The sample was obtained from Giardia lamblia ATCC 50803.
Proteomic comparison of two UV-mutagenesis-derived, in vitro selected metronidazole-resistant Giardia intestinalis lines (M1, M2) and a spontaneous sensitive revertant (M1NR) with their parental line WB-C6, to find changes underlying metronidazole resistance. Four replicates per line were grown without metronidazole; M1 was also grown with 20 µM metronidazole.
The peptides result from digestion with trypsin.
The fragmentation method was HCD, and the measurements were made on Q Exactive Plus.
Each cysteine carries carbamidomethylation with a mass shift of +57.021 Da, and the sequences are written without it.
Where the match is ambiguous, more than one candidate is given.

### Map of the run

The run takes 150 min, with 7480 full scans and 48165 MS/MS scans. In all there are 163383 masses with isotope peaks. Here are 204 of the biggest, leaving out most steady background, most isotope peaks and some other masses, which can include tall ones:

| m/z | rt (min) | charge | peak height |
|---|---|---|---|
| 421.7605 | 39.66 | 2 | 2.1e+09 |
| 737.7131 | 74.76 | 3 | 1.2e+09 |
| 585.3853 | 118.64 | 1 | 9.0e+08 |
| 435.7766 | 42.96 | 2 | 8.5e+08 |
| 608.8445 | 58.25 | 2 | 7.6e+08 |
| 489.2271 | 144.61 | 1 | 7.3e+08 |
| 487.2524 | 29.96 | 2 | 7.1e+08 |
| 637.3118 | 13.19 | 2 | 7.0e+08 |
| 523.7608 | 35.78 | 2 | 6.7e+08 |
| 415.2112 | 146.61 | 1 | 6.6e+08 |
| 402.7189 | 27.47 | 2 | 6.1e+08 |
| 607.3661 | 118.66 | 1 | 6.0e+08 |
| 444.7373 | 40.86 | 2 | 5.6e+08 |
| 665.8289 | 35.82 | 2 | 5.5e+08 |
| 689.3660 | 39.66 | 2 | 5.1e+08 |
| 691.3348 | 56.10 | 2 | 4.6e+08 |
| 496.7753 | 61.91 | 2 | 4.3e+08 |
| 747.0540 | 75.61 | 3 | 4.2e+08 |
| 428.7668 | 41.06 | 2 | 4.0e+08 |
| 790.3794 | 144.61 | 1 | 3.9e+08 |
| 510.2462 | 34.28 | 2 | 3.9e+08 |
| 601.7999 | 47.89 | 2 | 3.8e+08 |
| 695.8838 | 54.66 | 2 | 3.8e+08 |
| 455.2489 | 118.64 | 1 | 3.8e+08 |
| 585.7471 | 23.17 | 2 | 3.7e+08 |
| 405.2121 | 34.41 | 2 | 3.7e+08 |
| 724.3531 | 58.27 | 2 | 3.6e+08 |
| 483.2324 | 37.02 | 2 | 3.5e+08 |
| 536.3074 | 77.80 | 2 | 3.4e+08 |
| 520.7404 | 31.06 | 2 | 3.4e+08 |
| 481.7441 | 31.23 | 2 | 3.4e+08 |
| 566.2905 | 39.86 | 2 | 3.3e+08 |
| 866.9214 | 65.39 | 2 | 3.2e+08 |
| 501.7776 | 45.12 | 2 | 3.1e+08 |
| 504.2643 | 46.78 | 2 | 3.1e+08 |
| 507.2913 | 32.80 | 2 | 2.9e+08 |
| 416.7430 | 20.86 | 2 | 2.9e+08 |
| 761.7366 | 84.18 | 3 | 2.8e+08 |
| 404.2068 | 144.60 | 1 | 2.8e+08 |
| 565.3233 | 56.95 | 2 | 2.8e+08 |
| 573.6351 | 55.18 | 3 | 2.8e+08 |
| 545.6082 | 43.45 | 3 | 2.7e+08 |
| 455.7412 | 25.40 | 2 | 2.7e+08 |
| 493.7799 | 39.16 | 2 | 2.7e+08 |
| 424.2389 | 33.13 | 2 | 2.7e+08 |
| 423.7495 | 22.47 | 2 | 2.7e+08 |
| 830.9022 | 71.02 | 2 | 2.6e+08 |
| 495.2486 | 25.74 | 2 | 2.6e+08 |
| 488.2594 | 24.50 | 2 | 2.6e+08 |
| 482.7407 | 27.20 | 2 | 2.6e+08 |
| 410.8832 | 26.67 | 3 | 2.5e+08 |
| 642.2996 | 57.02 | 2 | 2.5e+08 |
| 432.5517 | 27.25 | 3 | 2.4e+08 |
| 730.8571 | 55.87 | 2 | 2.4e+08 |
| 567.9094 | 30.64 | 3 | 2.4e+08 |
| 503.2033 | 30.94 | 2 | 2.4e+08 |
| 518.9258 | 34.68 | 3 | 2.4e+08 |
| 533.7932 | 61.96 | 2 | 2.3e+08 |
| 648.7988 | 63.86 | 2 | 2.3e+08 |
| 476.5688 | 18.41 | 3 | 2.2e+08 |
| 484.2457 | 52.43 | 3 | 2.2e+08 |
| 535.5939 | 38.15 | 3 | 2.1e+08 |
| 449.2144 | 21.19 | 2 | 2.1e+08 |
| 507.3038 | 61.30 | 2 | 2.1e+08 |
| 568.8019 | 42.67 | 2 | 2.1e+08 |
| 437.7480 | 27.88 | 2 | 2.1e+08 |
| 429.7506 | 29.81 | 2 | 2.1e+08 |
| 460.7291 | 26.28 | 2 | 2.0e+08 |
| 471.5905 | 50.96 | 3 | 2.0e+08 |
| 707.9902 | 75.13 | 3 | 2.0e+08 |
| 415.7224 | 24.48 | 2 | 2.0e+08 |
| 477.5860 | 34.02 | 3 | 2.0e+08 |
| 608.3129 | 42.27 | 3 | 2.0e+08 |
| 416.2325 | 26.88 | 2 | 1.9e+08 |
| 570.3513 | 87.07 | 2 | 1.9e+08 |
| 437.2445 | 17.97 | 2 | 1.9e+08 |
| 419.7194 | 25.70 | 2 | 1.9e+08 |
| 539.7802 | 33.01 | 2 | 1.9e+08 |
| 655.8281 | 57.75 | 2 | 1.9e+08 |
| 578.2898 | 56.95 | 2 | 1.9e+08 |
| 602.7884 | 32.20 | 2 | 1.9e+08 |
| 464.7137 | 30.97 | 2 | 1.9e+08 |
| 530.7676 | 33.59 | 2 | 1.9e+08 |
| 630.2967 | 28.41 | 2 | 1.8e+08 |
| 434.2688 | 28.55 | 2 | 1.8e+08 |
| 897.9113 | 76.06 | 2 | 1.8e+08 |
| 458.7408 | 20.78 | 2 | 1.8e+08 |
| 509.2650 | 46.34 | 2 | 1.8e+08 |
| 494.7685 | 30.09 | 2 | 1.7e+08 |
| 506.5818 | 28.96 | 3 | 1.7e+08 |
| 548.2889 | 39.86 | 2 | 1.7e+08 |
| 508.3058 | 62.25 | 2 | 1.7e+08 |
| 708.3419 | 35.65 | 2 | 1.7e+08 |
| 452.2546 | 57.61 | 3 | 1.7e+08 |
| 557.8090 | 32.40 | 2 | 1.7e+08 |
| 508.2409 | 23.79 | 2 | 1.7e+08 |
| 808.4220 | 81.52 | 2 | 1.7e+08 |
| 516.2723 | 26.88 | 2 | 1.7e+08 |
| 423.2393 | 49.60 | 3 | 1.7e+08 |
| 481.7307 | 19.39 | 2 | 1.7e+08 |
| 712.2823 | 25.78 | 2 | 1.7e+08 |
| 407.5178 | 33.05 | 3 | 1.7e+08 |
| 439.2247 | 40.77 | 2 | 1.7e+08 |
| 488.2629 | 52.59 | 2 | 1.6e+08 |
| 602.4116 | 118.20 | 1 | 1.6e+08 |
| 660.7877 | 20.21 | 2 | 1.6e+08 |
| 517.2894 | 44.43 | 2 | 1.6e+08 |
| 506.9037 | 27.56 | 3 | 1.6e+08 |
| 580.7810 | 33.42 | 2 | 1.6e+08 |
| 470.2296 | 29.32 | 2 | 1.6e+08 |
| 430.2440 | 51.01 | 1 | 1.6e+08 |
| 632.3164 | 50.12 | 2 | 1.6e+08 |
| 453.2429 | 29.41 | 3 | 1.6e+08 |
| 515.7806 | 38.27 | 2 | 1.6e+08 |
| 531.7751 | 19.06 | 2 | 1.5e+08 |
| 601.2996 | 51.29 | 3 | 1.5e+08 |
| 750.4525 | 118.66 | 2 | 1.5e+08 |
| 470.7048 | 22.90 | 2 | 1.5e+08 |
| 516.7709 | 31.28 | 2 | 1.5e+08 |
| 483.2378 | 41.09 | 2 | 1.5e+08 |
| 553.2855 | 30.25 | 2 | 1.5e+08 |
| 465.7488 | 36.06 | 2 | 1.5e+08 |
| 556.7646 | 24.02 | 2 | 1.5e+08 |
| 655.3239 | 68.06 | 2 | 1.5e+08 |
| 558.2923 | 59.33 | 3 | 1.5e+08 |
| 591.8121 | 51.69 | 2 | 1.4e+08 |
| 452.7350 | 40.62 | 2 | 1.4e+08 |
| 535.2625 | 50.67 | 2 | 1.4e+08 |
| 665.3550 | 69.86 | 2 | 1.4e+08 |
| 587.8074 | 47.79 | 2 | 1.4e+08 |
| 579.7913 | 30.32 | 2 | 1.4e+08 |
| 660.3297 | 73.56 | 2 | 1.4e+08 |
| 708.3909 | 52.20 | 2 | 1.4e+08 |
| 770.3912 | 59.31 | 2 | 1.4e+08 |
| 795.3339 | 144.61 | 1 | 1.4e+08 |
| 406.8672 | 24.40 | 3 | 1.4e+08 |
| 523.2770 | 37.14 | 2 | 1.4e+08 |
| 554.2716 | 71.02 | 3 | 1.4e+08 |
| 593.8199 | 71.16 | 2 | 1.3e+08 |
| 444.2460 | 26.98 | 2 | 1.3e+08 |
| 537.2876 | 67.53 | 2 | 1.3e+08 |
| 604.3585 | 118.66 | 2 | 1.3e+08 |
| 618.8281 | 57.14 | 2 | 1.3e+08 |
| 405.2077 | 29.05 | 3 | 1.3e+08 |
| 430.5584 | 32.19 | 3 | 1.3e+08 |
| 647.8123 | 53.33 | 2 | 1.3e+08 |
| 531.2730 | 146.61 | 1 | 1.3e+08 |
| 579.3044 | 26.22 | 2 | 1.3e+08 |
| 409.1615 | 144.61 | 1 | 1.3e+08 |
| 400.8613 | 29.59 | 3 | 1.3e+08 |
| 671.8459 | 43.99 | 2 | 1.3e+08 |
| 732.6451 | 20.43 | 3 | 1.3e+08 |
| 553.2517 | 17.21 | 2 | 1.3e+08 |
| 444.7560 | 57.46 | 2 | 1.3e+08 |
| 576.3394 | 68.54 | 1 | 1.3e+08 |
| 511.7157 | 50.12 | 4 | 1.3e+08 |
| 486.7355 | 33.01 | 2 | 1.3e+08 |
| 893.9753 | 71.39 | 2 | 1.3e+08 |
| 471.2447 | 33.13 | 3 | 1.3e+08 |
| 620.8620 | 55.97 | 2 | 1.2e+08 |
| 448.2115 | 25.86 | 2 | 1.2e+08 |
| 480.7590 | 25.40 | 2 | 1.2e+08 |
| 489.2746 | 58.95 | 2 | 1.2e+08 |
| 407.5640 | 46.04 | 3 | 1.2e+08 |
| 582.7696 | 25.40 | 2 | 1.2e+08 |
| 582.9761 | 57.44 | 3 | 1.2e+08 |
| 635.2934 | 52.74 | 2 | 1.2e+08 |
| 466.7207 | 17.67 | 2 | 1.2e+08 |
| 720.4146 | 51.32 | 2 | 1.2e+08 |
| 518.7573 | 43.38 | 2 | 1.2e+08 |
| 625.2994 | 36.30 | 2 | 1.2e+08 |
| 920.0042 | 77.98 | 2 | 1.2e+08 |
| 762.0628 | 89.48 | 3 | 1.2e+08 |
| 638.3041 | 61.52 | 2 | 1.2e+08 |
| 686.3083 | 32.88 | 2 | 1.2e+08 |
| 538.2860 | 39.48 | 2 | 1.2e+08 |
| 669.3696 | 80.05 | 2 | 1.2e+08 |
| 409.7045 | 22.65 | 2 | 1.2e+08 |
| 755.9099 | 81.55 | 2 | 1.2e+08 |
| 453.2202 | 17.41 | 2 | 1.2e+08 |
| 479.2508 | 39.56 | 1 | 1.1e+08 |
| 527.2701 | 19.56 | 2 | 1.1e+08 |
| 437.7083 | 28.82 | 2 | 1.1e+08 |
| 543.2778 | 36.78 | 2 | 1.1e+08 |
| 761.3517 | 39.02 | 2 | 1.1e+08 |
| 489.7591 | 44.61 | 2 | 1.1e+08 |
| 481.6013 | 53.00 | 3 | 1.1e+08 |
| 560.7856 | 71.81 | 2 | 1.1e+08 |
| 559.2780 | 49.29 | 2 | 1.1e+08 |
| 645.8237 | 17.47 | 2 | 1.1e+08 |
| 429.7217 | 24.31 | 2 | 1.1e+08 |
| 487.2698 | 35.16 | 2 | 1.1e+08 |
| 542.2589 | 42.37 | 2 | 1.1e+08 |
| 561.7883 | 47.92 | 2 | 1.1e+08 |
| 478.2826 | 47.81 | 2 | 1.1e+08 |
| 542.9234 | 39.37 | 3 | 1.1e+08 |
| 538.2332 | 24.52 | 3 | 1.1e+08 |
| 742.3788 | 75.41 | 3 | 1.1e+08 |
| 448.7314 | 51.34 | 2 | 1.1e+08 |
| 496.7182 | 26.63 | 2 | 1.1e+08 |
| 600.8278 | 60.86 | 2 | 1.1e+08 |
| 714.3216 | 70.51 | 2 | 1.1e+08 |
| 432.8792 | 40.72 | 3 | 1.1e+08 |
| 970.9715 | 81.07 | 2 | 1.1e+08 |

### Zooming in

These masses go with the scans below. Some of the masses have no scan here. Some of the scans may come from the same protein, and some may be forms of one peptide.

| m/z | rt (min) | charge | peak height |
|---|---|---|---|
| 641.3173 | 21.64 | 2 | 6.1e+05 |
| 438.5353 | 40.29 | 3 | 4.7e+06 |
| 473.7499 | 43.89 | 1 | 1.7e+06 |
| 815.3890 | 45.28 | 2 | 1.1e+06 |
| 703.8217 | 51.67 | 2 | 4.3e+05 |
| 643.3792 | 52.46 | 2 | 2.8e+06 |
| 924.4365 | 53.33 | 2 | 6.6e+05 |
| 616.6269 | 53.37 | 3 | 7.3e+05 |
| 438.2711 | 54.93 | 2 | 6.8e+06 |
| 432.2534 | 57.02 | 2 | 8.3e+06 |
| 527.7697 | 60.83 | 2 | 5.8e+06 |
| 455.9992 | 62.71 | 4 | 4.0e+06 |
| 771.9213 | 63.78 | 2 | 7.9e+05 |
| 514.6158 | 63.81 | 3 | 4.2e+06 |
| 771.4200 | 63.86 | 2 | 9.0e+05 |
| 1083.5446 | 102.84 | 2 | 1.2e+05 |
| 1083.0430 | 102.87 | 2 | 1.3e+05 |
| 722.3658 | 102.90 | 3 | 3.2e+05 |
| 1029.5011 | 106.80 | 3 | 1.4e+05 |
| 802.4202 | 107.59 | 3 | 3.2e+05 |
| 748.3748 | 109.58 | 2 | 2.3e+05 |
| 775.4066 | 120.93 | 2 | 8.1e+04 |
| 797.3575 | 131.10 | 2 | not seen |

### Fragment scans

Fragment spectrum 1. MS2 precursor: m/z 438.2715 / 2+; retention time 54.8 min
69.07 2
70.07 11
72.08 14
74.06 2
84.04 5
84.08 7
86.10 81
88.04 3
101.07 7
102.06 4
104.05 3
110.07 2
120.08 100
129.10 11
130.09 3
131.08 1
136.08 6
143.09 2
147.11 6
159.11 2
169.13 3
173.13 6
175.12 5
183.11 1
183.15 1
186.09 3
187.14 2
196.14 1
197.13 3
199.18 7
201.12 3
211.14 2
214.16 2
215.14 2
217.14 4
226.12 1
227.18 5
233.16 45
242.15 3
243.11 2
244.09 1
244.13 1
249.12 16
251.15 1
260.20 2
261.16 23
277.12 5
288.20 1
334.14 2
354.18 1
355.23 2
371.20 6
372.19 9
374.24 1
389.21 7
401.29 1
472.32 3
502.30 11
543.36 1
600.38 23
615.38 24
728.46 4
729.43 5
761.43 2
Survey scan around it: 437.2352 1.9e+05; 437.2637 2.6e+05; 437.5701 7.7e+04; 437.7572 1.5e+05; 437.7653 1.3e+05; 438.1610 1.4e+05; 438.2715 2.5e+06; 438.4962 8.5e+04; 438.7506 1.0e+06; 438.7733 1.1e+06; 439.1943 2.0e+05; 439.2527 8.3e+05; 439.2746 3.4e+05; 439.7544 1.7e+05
Annotation: 147.11 y1 +K, 389.21 y3 +QN, 502.30 y4 +I, 728.46 y6 +LL, 261.16 b2 +FL, 374.24 b3 +L, 615.38 b5 +IQ, 729.43 b6 +N, 129.10 y1-H2O, 130.09 y1-NH3, 244.13 y2-NH3, 371.20 y3-H2O, 372.19 y3-NH3, 233.16 a2, 199.18 internal LL-CO, 214.16 internal IQ-CO, 227.18 internal LL, 242.15 internal IQ, 243.11 internal QN, 355.23 internal LIQ, 84.04 imm(Q-NH3), 84.08 imm(K-NH3), 86.10 imm(L/I), 101.07 imm(Q), 120.08 imm(F)
ID: FLLIQNK
Reliability: 0.95
From: AP complex subunit sigma (GL50803_005328, E2RTT5)
Probable co-eluting peptide: FEGAALLR, charge 2, m/z 438.75; its peaks: 175.12 y1, 277.12 b2, 288.20 y2, 334.14 b3, 401.29 y3, 472.32 y4, 543.36 y5, 600.38 y6

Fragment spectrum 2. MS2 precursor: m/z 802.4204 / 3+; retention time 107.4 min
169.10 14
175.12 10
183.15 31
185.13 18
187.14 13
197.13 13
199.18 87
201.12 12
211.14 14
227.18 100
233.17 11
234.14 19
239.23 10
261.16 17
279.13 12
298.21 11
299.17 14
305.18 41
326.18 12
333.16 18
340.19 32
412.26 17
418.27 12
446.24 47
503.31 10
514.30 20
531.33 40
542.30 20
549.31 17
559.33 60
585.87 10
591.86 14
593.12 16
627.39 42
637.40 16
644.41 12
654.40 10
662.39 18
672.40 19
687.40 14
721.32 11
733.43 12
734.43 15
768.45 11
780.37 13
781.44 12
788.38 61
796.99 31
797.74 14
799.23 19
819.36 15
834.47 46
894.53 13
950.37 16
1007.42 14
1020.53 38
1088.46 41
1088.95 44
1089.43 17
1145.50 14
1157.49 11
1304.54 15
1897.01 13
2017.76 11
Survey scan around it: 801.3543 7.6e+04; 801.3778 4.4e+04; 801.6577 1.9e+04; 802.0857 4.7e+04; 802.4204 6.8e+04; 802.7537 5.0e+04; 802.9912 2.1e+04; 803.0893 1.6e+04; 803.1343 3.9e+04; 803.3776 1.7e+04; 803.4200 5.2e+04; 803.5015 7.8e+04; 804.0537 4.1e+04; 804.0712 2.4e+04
Annotation: no ion series assigned
ID: not identified
A peptide near this m/z would explain some peaks: LLAPLESGIFNNDGETALMIASK, charge 3, m/z 802.09; its peaks: 227.18 b2, 234.14 y2, 298.21 b3, 305.18 y3, 418.27 y4, 662.39 y6, 733.43 y7, 834.47 y8, 894.53 b9

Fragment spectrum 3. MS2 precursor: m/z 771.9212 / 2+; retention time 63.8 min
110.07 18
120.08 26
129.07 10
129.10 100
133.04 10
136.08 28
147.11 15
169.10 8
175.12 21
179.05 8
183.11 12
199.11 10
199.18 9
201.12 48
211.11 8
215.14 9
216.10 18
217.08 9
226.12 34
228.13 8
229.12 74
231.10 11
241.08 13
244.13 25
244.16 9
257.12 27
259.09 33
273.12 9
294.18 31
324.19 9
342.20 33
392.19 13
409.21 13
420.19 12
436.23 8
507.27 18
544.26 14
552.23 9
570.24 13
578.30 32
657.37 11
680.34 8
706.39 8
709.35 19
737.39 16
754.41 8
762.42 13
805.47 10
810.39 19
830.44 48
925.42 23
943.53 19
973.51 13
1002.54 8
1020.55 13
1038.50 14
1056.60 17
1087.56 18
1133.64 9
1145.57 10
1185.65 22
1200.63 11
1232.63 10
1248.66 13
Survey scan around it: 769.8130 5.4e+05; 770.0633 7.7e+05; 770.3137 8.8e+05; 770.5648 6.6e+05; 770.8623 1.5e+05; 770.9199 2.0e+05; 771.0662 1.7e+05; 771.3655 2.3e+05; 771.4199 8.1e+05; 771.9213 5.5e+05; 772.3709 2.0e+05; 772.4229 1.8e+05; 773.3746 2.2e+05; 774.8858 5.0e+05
Annotation: 294.18 y2 +KF, 409.21 y3 +D, 737.39 y6 +SQI, 973.51 y8 +HV, 1087.56 y9 +N, 1200.63 y10 +I, 657.37 y11 2+ +I, 229.12 b2 +EV, 342.20 b3 +I, 706.39 b6 +INH, 805.47 b7 +V, 1020.55 b9 +SQ, 1133.64 b10 +I, 1248.66 b11 +D, 211.11 b2-H2O, 324.19 b3-H2O, 1002.54 b9-H2O, 201.12 a2, 762.42 precursor-H2O 2+, 110.07 imm(H), 120.08 imm(F)
ID: EVIINHVSQIDKF with an M+1 precursor
Reliability: 0.99
From: AP complex subunit sigma (GL50803_005328, E2RTT5)

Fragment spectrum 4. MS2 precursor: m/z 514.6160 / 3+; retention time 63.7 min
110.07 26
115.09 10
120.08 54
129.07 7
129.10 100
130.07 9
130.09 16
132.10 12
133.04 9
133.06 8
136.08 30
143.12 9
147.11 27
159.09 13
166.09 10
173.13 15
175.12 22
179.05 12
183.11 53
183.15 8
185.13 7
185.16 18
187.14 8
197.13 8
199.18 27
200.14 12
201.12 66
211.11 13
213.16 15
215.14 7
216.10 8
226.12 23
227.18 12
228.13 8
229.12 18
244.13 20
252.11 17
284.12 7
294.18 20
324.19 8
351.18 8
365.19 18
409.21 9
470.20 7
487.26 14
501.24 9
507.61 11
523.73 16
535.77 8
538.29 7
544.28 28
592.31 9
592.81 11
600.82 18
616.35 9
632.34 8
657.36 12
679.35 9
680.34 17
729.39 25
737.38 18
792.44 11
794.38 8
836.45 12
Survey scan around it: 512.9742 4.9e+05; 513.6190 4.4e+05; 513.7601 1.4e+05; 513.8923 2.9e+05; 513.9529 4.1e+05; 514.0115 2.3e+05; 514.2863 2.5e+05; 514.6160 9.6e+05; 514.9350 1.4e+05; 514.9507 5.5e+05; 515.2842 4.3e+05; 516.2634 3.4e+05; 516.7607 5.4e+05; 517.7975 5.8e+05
Annotation: 166.09 y1 +F, 294.18 y2 +K, 409.21 y3 +D, 737.38 y6 +SQI, 836.45 y7 +V, 487.26 y8 2+ +H, 544.28 y9 2+ +N, 600.82 y10 2+ +I, 657.36 y11 2+ +I, 229.12 b2 +EV, 632.34 y5-H2O, 535.77 y9-NH3 2+, 592.31 y10-NH3 2+, 211.11 b2-H2O, 324.19 b3-H2O, 201.12 a2, 351.18 internal NHV, 365.19 internal INH, 110.07 imm(H), 120.08 imm(F), 592.81 y10-NH3 2+ M+1
ID: EVIINHVSQIDKF
Reliability: 0.99
From: AP complex subunit sigma (GL50803_005328, E2RTT5)

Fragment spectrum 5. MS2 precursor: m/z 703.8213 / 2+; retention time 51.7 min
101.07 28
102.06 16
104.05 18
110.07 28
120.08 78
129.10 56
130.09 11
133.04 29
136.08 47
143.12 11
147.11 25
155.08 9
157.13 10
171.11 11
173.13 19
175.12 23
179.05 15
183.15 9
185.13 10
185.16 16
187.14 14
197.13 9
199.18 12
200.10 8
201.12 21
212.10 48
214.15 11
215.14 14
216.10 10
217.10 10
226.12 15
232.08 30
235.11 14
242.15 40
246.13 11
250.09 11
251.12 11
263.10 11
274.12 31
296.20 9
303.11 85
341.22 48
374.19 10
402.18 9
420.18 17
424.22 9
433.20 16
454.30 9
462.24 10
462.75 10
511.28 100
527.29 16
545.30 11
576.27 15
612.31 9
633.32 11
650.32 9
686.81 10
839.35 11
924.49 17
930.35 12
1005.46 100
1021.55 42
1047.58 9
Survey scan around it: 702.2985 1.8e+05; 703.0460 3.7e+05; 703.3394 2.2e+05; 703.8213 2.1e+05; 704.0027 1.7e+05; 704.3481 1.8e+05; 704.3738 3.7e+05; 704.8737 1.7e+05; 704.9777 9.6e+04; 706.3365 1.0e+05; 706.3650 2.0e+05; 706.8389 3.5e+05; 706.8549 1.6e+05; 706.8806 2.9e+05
Annotation: 175.12 y1 +R, 462.24 y4 +TEG, 1005.46 y9, 232.08 b2 +AC, 303.11 b3 +A, 402.18 b4 +V, 374.19 a4, 102.06 imm(E), 120.08 imm(F), 133.04 imm(C(cam))
ID: ACAVPFSPDTEGR
Reliability: 0.90
From: Uncharacterized protein (GL50803_0041619, A8B909)

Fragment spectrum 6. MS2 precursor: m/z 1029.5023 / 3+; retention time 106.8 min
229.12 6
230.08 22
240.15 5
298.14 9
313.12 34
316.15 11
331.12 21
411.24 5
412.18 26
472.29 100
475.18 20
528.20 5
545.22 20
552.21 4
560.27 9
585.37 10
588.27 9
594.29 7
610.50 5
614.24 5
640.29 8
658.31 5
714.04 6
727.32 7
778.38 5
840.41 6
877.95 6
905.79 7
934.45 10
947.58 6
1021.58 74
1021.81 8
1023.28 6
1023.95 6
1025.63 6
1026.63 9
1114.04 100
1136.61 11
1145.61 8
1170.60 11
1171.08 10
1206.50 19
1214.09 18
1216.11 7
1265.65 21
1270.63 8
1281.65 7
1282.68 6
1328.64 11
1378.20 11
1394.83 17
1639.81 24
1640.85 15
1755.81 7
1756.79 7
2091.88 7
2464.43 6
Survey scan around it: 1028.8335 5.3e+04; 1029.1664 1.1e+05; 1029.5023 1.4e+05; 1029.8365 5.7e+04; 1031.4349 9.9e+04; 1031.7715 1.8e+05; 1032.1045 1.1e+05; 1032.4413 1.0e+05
Annotation: 472.29 y4, 585.37 y5 +I, 1021.58 y9, 1136.61 y10 +D, 1265.65 y11 +E, 1639.81 y14 +TCI, 934.45 y16 2+ +DI, 1114.04 y19 2+ +PFD, 1214.09 y21 2+ +SL, 1270.63 y22 2+ +L, 230.08 b2 +ND, 331.12 b3 +T, 545.22 b5 +VD, 658.31 b6 +L, 313.12 b3-H2O, 412.18 b4-H2O, 528.20 b5-NH3, 640.29 b6-H2O, 727.32 b7-H2O, 840.41 b8-H2O, 229.12 internal DL, 298.14 internal DTV-H2O, 316.15 internal DTV, 475.18 internal PFDD
ID: NDTVDLSLPFDDITCIEDPTTHIPISR with an M+2 precursor
Reliability: 0.99
From: Uncharacterized protein (GL50803_0010181, A8BKB6)

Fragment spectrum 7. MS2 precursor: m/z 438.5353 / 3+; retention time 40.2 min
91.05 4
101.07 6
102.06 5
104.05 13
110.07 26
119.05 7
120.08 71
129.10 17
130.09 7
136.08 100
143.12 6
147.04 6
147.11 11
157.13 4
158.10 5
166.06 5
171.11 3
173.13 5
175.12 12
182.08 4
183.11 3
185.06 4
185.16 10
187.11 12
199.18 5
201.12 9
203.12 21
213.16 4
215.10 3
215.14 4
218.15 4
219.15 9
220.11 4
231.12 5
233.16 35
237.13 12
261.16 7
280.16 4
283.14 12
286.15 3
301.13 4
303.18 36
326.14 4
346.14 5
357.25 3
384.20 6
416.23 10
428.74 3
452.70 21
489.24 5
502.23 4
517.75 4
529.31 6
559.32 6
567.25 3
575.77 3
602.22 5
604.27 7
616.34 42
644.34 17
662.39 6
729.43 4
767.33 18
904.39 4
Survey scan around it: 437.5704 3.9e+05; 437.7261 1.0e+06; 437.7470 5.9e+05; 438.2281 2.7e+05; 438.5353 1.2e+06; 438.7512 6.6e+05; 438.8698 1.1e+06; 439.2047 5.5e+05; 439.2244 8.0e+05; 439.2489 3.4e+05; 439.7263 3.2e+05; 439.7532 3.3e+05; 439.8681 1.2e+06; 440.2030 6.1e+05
Annotation: 175.12 y1 +R, 303.18 y2 +Q, 489.24 y4 +AD, 604.27 y5 +D, 767.33 y6 +Y, 904.39 y7 +H, 452.70 y7 2+, 502.23 y8 2+ +V, 575.77 y9 2+ +F, 286.15 y2-NH3, 567.25 y9-NH3 2+, 283.14 a2, 237.13 internal VH, 301.13 internal HY, 384.20 internal FVH, 101.07 imm(Q), 110.07 imm(H), 120.08 imm(F), 136.08 imm(Y)
ID: YFVHYDADQR
Reliability: 0.99
From: AP complex subunit sigma (GL50803_005328, E2RTT5)

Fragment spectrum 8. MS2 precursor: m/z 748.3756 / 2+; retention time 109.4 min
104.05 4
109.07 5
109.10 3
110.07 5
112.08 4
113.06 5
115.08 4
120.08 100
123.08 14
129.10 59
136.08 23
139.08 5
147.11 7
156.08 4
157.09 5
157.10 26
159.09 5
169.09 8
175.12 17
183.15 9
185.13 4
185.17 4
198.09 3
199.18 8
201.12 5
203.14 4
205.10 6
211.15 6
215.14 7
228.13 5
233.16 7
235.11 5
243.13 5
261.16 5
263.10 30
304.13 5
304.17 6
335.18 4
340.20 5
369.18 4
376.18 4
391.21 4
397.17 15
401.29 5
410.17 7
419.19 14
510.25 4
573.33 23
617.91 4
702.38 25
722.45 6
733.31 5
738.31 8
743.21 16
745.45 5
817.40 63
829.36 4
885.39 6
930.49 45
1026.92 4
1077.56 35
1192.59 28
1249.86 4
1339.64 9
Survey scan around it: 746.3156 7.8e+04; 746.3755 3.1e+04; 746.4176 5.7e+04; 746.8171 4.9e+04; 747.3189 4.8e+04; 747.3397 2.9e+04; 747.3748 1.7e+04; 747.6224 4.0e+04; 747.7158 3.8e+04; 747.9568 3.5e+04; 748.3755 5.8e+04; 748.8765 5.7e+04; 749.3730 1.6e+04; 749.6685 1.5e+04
Annotation: 175.12 y1 +R, 401.29 y3 +LI, 573.33 y5 +GD, 702.38 y6 +E, 817.40 y7 +D, 930.49 y8 +I, 1077.56 y9 +F, 1192.59 y10 +D, 1339.64 y11 +F, 157.10 b2 +GV, 304.17 b3 +F, 419.19 b4 +D, 129.10 a2, 233.16 internal FI-CO, 235.11 internal FD-CO, 261.16 internal FI, 263.10 internal FD, 376.18 internal DFI, 410.17 internal FDF, 120.08 imm(F)
ID: GVFDFIDEGDLIR
Reliability: 0.99
From: Uncharacterized protein (GL50803_0010181, A8BKB6)

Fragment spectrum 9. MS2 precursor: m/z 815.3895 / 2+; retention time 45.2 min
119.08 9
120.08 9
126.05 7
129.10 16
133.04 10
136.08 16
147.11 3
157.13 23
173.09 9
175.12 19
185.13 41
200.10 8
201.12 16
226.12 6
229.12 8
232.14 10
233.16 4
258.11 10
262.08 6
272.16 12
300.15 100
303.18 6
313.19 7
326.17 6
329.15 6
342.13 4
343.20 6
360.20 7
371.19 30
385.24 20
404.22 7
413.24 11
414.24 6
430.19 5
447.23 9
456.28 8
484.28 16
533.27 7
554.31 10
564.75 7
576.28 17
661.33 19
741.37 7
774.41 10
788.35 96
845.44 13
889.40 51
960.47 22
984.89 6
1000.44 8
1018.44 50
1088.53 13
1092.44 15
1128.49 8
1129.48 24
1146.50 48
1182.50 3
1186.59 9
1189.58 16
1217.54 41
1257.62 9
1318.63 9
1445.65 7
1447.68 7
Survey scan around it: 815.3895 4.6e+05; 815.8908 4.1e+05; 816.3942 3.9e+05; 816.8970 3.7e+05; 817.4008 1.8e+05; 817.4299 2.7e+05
Annotation: 175.12 y1 +R, 232.14 y2 +G, 360.20 y3 +Q, 447.23 y4 +S, 576.28 y5 +E, 788.35 y7 +PD, 889.40 y8 +T, 1018.44 y9 +E, 1146.50 y10 +Q, 1217.54 y11 +A, 1445.65 y13 +DL, 185.13 b2 +LA, 300.15 b3 +D, 413.24 b4 +L, 484.28 b5 +A, 741.37 b7 +QE, 1000.44 y9-H2O, 1128.49 y10-H2O, 1129.48 y10-NH3, 564.75 y10-H2O 2+, 157.13 a2, 272.16 a3, 385.24 a4, 456.28 a5, 200.10 internal AQ, 201.12 internal DL-CO, 229.12 internal DL, 313.19 internal LAQ, 329.15 internal AQE, 342.13 internal PDE, 371.19 internal ADLA, 430.19 internal AQET
ID: LADLAQETPDESQGR
Reliability: 0.99
From: Uncharacterized protein (GL50803_0010181, A8BKB6)

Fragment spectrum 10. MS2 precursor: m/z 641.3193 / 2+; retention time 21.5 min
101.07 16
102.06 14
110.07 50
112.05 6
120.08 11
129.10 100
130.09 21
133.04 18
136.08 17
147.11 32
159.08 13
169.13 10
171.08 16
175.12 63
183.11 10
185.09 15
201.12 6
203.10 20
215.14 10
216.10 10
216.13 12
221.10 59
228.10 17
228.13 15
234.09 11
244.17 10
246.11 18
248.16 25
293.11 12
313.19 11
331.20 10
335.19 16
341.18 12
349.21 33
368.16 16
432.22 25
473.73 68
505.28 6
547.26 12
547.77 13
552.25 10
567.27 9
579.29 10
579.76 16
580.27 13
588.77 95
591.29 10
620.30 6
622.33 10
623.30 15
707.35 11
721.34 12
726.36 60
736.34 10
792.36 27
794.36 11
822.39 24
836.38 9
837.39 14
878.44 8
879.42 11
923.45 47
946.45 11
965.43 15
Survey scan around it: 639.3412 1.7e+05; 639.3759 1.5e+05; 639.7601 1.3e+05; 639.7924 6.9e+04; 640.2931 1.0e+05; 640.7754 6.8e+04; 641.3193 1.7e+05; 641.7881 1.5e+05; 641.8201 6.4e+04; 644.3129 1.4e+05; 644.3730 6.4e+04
Annotation: 175.12 y1 +R, 505.28 y5, 620.30 y6 +D, 721.34 y7 +T, 822.39 y8 +T, 923.45 y9 +T, 246.11 b3 +SGT, 965.43 b10, 228.10 b3-H2O, 341.18 b4-H2O
ID: SGTITTTDTSAAR
Reliability: 0.99
From: Uncharacterized protein (GL50803_0041619, A8B909)

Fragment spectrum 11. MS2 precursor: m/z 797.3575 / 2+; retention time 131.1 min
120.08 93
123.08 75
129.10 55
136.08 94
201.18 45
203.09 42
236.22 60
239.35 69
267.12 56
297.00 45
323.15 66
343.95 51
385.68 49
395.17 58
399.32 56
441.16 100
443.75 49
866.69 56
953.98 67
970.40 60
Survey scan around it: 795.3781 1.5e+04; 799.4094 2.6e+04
Annotation: no ion series assigned
ID: unidentified

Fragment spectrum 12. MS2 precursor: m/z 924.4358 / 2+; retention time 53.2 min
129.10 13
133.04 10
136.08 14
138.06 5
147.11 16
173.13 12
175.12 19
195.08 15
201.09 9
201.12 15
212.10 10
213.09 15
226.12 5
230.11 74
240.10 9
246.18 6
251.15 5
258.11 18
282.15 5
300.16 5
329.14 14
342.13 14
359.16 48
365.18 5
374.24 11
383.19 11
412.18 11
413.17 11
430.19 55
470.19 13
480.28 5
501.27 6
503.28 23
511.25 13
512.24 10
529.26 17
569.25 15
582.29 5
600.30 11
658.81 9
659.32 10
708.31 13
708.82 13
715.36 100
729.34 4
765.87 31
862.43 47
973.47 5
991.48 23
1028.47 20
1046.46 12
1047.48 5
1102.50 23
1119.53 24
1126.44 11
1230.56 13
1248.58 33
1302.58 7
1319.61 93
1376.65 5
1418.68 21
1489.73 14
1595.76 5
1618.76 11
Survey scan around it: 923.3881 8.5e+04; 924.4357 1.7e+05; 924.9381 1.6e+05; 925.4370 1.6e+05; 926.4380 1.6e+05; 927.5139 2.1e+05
Annotation: 147.11 y1 +K, 246.18 y2 +V, 374.24 y3 +Q, 503.28 y4 +E, 715.36 y6 +PD, 862.43 y7 +F, 991.48 y8 +E, 1119.53 y9 +Q, 1248.58 y10 +E, 1319.61 y11 +A, 1418.68 y12 +V, 1618.76 y14 +EA, 230.11 b2 +TQ, 359.16 b3 +E, 430.19 b4 +A, 529.26 b5 +V, 600.30 b6 +A, 729.34 b7 +E, 1230.56 b11, 129.10 y1-H2O, 973.47 y8-H2O, 1102.50 y9-NH3, 1302.58 y11-NH3, 212.10 b2-H2O, 213.09 b2-NH3, 342.13 b3-NH3, 412.18 b4-H2O, 413.17 b4-NH3, 511.25 b5-H2O, 582.29 b6-H2O, 501.27 a5, 201.09 internal EA, 240.10 internal QE-H2O, 258.11 internal QE, 282.15 internal EAV-H2O, 300.16 internal EAV, 329.14 internal QEA, 470.19 internal PDEQ, 569.25 internal PDEQV
ID: TQEAVAEQEFPDEQVK
Reliability: 0.99
From: Uncharacterized protein (GL50803_0041619, A8B909)

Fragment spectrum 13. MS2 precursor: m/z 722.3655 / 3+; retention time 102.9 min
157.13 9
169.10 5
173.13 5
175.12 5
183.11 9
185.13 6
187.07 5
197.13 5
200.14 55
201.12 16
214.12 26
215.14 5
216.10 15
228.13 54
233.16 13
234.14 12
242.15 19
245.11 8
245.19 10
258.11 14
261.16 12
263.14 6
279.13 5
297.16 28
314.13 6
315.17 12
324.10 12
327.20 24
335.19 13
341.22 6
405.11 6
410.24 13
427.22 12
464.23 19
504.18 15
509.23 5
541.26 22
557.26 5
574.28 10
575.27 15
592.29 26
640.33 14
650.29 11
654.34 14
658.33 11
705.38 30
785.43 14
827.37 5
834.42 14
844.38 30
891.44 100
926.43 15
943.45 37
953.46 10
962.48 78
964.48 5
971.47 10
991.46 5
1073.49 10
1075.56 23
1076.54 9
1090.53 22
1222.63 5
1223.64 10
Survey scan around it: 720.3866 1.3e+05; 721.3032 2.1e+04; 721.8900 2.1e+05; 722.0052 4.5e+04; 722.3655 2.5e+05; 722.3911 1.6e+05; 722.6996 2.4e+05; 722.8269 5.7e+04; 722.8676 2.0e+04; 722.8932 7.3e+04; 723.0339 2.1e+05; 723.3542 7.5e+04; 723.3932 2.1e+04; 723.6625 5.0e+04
Annotation: 234.14 y2 +SK, 335.19 y3 +T, 464.23 y4 +E, 592.29 y5 +Q, 705.38 y6 +I, 834.42 y7 +E, 891.44 y8 +G, 962.48 y9 +A, 1075.56 y10 +L, 1222.63 y11 +F, 214.12 b2 +VN, 327.20 b3 +L, 844.38 b7, 943.45 b8 +V, 1090.53 b9 +F, 574.28 y5-H2O, 575.27 y5-NH3, 926.43 b8-NH3, 1073.49 b9-NH3, 157.13 internal LA-CO, 185.13 internal LA, 187.07 internal GE, 200.14 internal NL-CO, 228.13 internal NL, 233.16 internal FL-CO, 242.15 internal IQ, 258.11 internal QE, 261.16 internal FL, 341.22 internal NLI, 405.11 internal CDE, 504.18 internal CDEV
ID: VNLICDEVFLAGEIQETSK
Reliability: 0.99
From: AP complex subunit sigma (GL50803_005328, E2RTT5)

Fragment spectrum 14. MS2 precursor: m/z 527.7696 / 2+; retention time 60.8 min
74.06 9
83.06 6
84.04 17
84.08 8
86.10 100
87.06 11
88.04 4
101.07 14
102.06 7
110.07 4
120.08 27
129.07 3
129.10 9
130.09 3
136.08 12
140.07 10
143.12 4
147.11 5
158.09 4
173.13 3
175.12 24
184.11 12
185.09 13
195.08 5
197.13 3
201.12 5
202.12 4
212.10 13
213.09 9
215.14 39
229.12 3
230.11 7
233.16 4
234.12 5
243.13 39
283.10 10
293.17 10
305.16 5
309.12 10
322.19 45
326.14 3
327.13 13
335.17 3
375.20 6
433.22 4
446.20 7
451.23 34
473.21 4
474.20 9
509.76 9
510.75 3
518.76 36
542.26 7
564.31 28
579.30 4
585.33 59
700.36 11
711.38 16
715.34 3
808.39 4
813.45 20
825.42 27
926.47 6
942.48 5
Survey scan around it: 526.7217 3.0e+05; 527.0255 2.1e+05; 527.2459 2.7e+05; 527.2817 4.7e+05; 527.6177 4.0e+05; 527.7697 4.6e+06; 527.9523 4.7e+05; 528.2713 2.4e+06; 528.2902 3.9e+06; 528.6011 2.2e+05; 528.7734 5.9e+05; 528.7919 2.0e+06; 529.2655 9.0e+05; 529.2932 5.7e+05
Annotation: 175.12 y1 +R, 322.19 y2 +F, 451.23 y3 +E, 564.31 y4 +I, 711.38 y5 +F, 825.42 y6 +N, 926.47 y7 +T, 230.11 b2 +QT, 158.09 y1-NH3, 305.16 y2-NH3, 433.22 y3-H2O, 808.39 y6-NH3, 212.10 b2-H2O, 213.09 b2-NH3, 326.14 b3-H2O, 327.13 b3-NH3, 473.21 b4-H2O, 474.20 b4-NH3, 715.34 b6-H2O, 101.07 a1, 202.12 a2, 518.76 precursor-H2O 2+, 74.06 imm(T), 84.04 imm(E-H2O), 86.10 imm(L/I), 87.06 imm(N), 102.06 imm(E), 120.08 imm(F)
ID: QTNFIEFR
Reliability: 0.99
From: AP complex subunit sigma (GL50803_005328, E2RTT5)
Probable co-eluting peptide: LELDPIAER, charge 2, m/z 528.29; its peaks: 243.13 b2, 375.20 y3, 585.33 y5, 700.36 y6, 813.45 y7

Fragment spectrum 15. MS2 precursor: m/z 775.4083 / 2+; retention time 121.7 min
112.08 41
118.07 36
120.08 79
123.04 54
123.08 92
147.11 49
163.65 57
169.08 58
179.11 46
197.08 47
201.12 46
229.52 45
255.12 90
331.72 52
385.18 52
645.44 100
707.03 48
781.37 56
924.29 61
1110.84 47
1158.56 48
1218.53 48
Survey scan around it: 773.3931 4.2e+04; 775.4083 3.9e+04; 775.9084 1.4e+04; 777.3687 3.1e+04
Annotation: no ion series assigned
ID: unknown

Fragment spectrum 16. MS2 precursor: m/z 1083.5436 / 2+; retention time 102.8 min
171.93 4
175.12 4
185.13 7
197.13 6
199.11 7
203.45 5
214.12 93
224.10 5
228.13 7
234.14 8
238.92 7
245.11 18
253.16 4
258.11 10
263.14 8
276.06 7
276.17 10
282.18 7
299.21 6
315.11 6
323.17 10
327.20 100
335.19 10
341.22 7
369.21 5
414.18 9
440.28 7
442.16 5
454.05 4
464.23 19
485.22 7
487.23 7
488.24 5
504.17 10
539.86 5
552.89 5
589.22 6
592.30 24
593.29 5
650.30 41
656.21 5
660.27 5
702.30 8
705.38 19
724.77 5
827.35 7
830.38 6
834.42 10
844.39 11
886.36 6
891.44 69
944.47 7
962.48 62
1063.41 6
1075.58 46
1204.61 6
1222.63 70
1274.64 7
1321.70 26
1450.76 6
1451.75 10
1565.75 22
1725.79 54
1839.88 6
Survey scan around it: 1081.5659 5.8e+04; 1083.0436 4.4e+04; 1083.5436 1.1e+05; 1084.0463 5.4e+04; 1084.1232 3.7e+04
Annotation: 234.14 y2 +SK, 335.19 y3 +T, 464.23 y4 +E, 592.30 y5 +Q, 705.38 y6 +I, 834.42 y7 +E, 891.44 y8 +G, 962.48 y9 +A, 1075.58 y10 +L, 1222.63 y11 +F, 1321.70 y12 +V, 1450.76 y13 +E, 1565.75 y14 +D, 1725.79 y15 +C, 214.12 b2 +VN, 327.20 b3 +L, 440.28 b4 +I, 844.39 b7 +CDE, 1274.64 b11, 944.47 y9-H2O, 1204.61 y11-H2O, 827.35 b7-NH3, 299.21 a3, 185.13 internal LA, 228.13 internal NL, 258.11 internal QE, 276.06 internal CD, 341.22 internal NLI, 504.17 internal CDEV
ID: VNLICDEVFLAGEIQETSK with an M+1 precursor
Reliability: 0.99
From: AP complex subunit sigma (GL50803_005328, E2RTT5)

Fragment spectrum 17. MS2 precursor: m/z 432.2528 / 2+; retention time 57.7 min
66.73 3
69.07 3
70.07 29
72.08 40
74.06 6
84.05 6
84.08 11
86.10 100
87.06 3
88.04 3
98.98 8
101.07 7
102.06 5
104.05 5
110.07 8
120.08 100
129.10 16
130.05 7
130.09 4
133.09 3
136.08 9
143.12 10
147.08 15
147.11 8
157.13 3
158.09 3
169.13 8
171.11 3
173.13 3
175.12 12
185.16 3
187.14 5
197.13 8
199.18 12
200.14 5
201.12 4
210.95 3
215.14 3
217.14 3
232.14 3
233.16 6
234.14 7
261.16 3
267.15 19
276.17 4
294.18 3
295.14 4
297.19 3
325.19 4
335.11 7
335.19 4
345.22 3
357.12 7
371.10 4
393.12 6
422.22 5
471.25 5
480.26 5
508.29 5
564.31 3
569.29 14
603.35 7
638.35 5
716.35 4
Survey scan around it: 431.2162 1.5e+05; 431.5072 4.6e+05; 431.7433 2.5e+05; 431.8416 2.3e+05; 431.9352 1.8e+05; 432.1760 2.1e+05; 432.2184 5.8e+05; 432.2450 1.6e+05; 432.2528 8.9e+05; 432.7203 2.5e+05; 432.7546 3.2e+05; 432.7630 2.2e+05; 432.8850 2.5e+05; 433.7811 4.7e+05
Annotation: no ion series assigned
ID: unknown

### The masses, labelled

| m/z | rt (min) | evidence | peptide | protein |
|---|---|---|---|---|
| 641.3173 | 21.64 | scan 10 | SGTITTTDTSAAR | Uncharacterized protein (A8B909) |
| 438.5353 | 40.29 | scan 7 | YFVHYDADQR | AP complex subunit sigma (E2RTT5) |
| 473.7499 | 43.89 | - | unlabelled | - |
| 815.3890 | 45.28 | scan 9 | LADLAQETPDESQGR | Uncharacterized protein (A8BKB6) |
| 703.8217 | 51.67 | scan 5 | ACAVPFSPDTEGR | Uncharacterized protein (A8B909) |
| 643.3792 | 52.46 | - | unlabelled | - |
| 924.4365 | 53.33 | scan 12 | TQEAVAEQEFPDEQVK | Uncharacterized protein (A8B909) |
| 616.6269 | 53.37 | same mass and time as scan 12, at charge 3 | TQEAVAEQEFPDEQVK | Uncharacterized protein (A8B909) |
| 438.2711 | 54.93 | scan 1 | FLLIQNK | AP complex subunit sigma (E2RTT5) |
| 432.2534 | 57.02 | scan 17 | unlabelled | - |
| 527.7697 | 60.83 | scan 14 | QTNFIEFR | AP complex subunit sigma (E2RTT5) |
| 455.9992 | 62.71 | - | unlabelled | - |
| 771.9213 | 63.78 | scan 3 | EVIINHVSQIDKF with an M+1 precursor | AP complex subunit sigma (E2RTT5) |
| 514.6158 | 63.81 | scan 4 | EVIINHVSQIDKF | AP complex subunit sigma (E2RTT5) |
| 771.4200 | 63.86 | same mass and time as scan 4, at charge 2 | EVIINHVSQIDKF | AP complex subunit sigma (E2RTT5) |
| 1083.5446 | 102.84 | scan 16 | VNLICDEVFLAGEIQETSK with an M+1 precursor | AP complex subunit sigma (E2RTT5) |
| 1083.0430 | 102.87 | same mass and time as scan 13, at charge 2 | VNLICDEVFLAGEIQETSK | AP complex subunit sigma (E2RTT5) |
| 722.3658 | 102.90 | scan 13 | VNLICDEVFLAGEIQETSK | AP complex subunit sigma (E2RTT5) |
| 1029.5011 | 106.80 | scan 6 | NDTVDLSLPFDDITCIEDPTTHIPISR with an M+2 precursor | Uncharacterized protein (A8BKB6) |
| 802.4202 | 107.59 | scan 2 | unlabelled | - |
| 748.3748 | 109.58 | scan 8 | GVFDFIDEGDLIR | Uncharacterized protein (A8BKB6) |
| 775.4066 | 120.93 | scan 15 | unlabelled | - |
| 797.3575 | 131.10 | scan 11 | unlabelled | - |

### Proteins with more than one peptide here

- Scans 1, 3, 4, 7, 13, 14 and 16: 5 peptides of AP complex subunit sigma (GL50803_005328, E2RTT5). These scans cover residues 4-10, 19-28, 46-53 and 110-141 of its 141 residues.
- Scans 5, 10 and 12: 3 peptides of Uncharacterized protein (GL50803_0041619, A8B909). These scans cover residues 364-379, 426-438 and 2341-2353 of its 2421 residues.
- Scans 6, 8 and 9: 3 peptides of Uncharacterized protein (GL50803_0010181, A8BKB6). These scans cover residues 34-46, 348-374 and 435-449 of its 758 residues.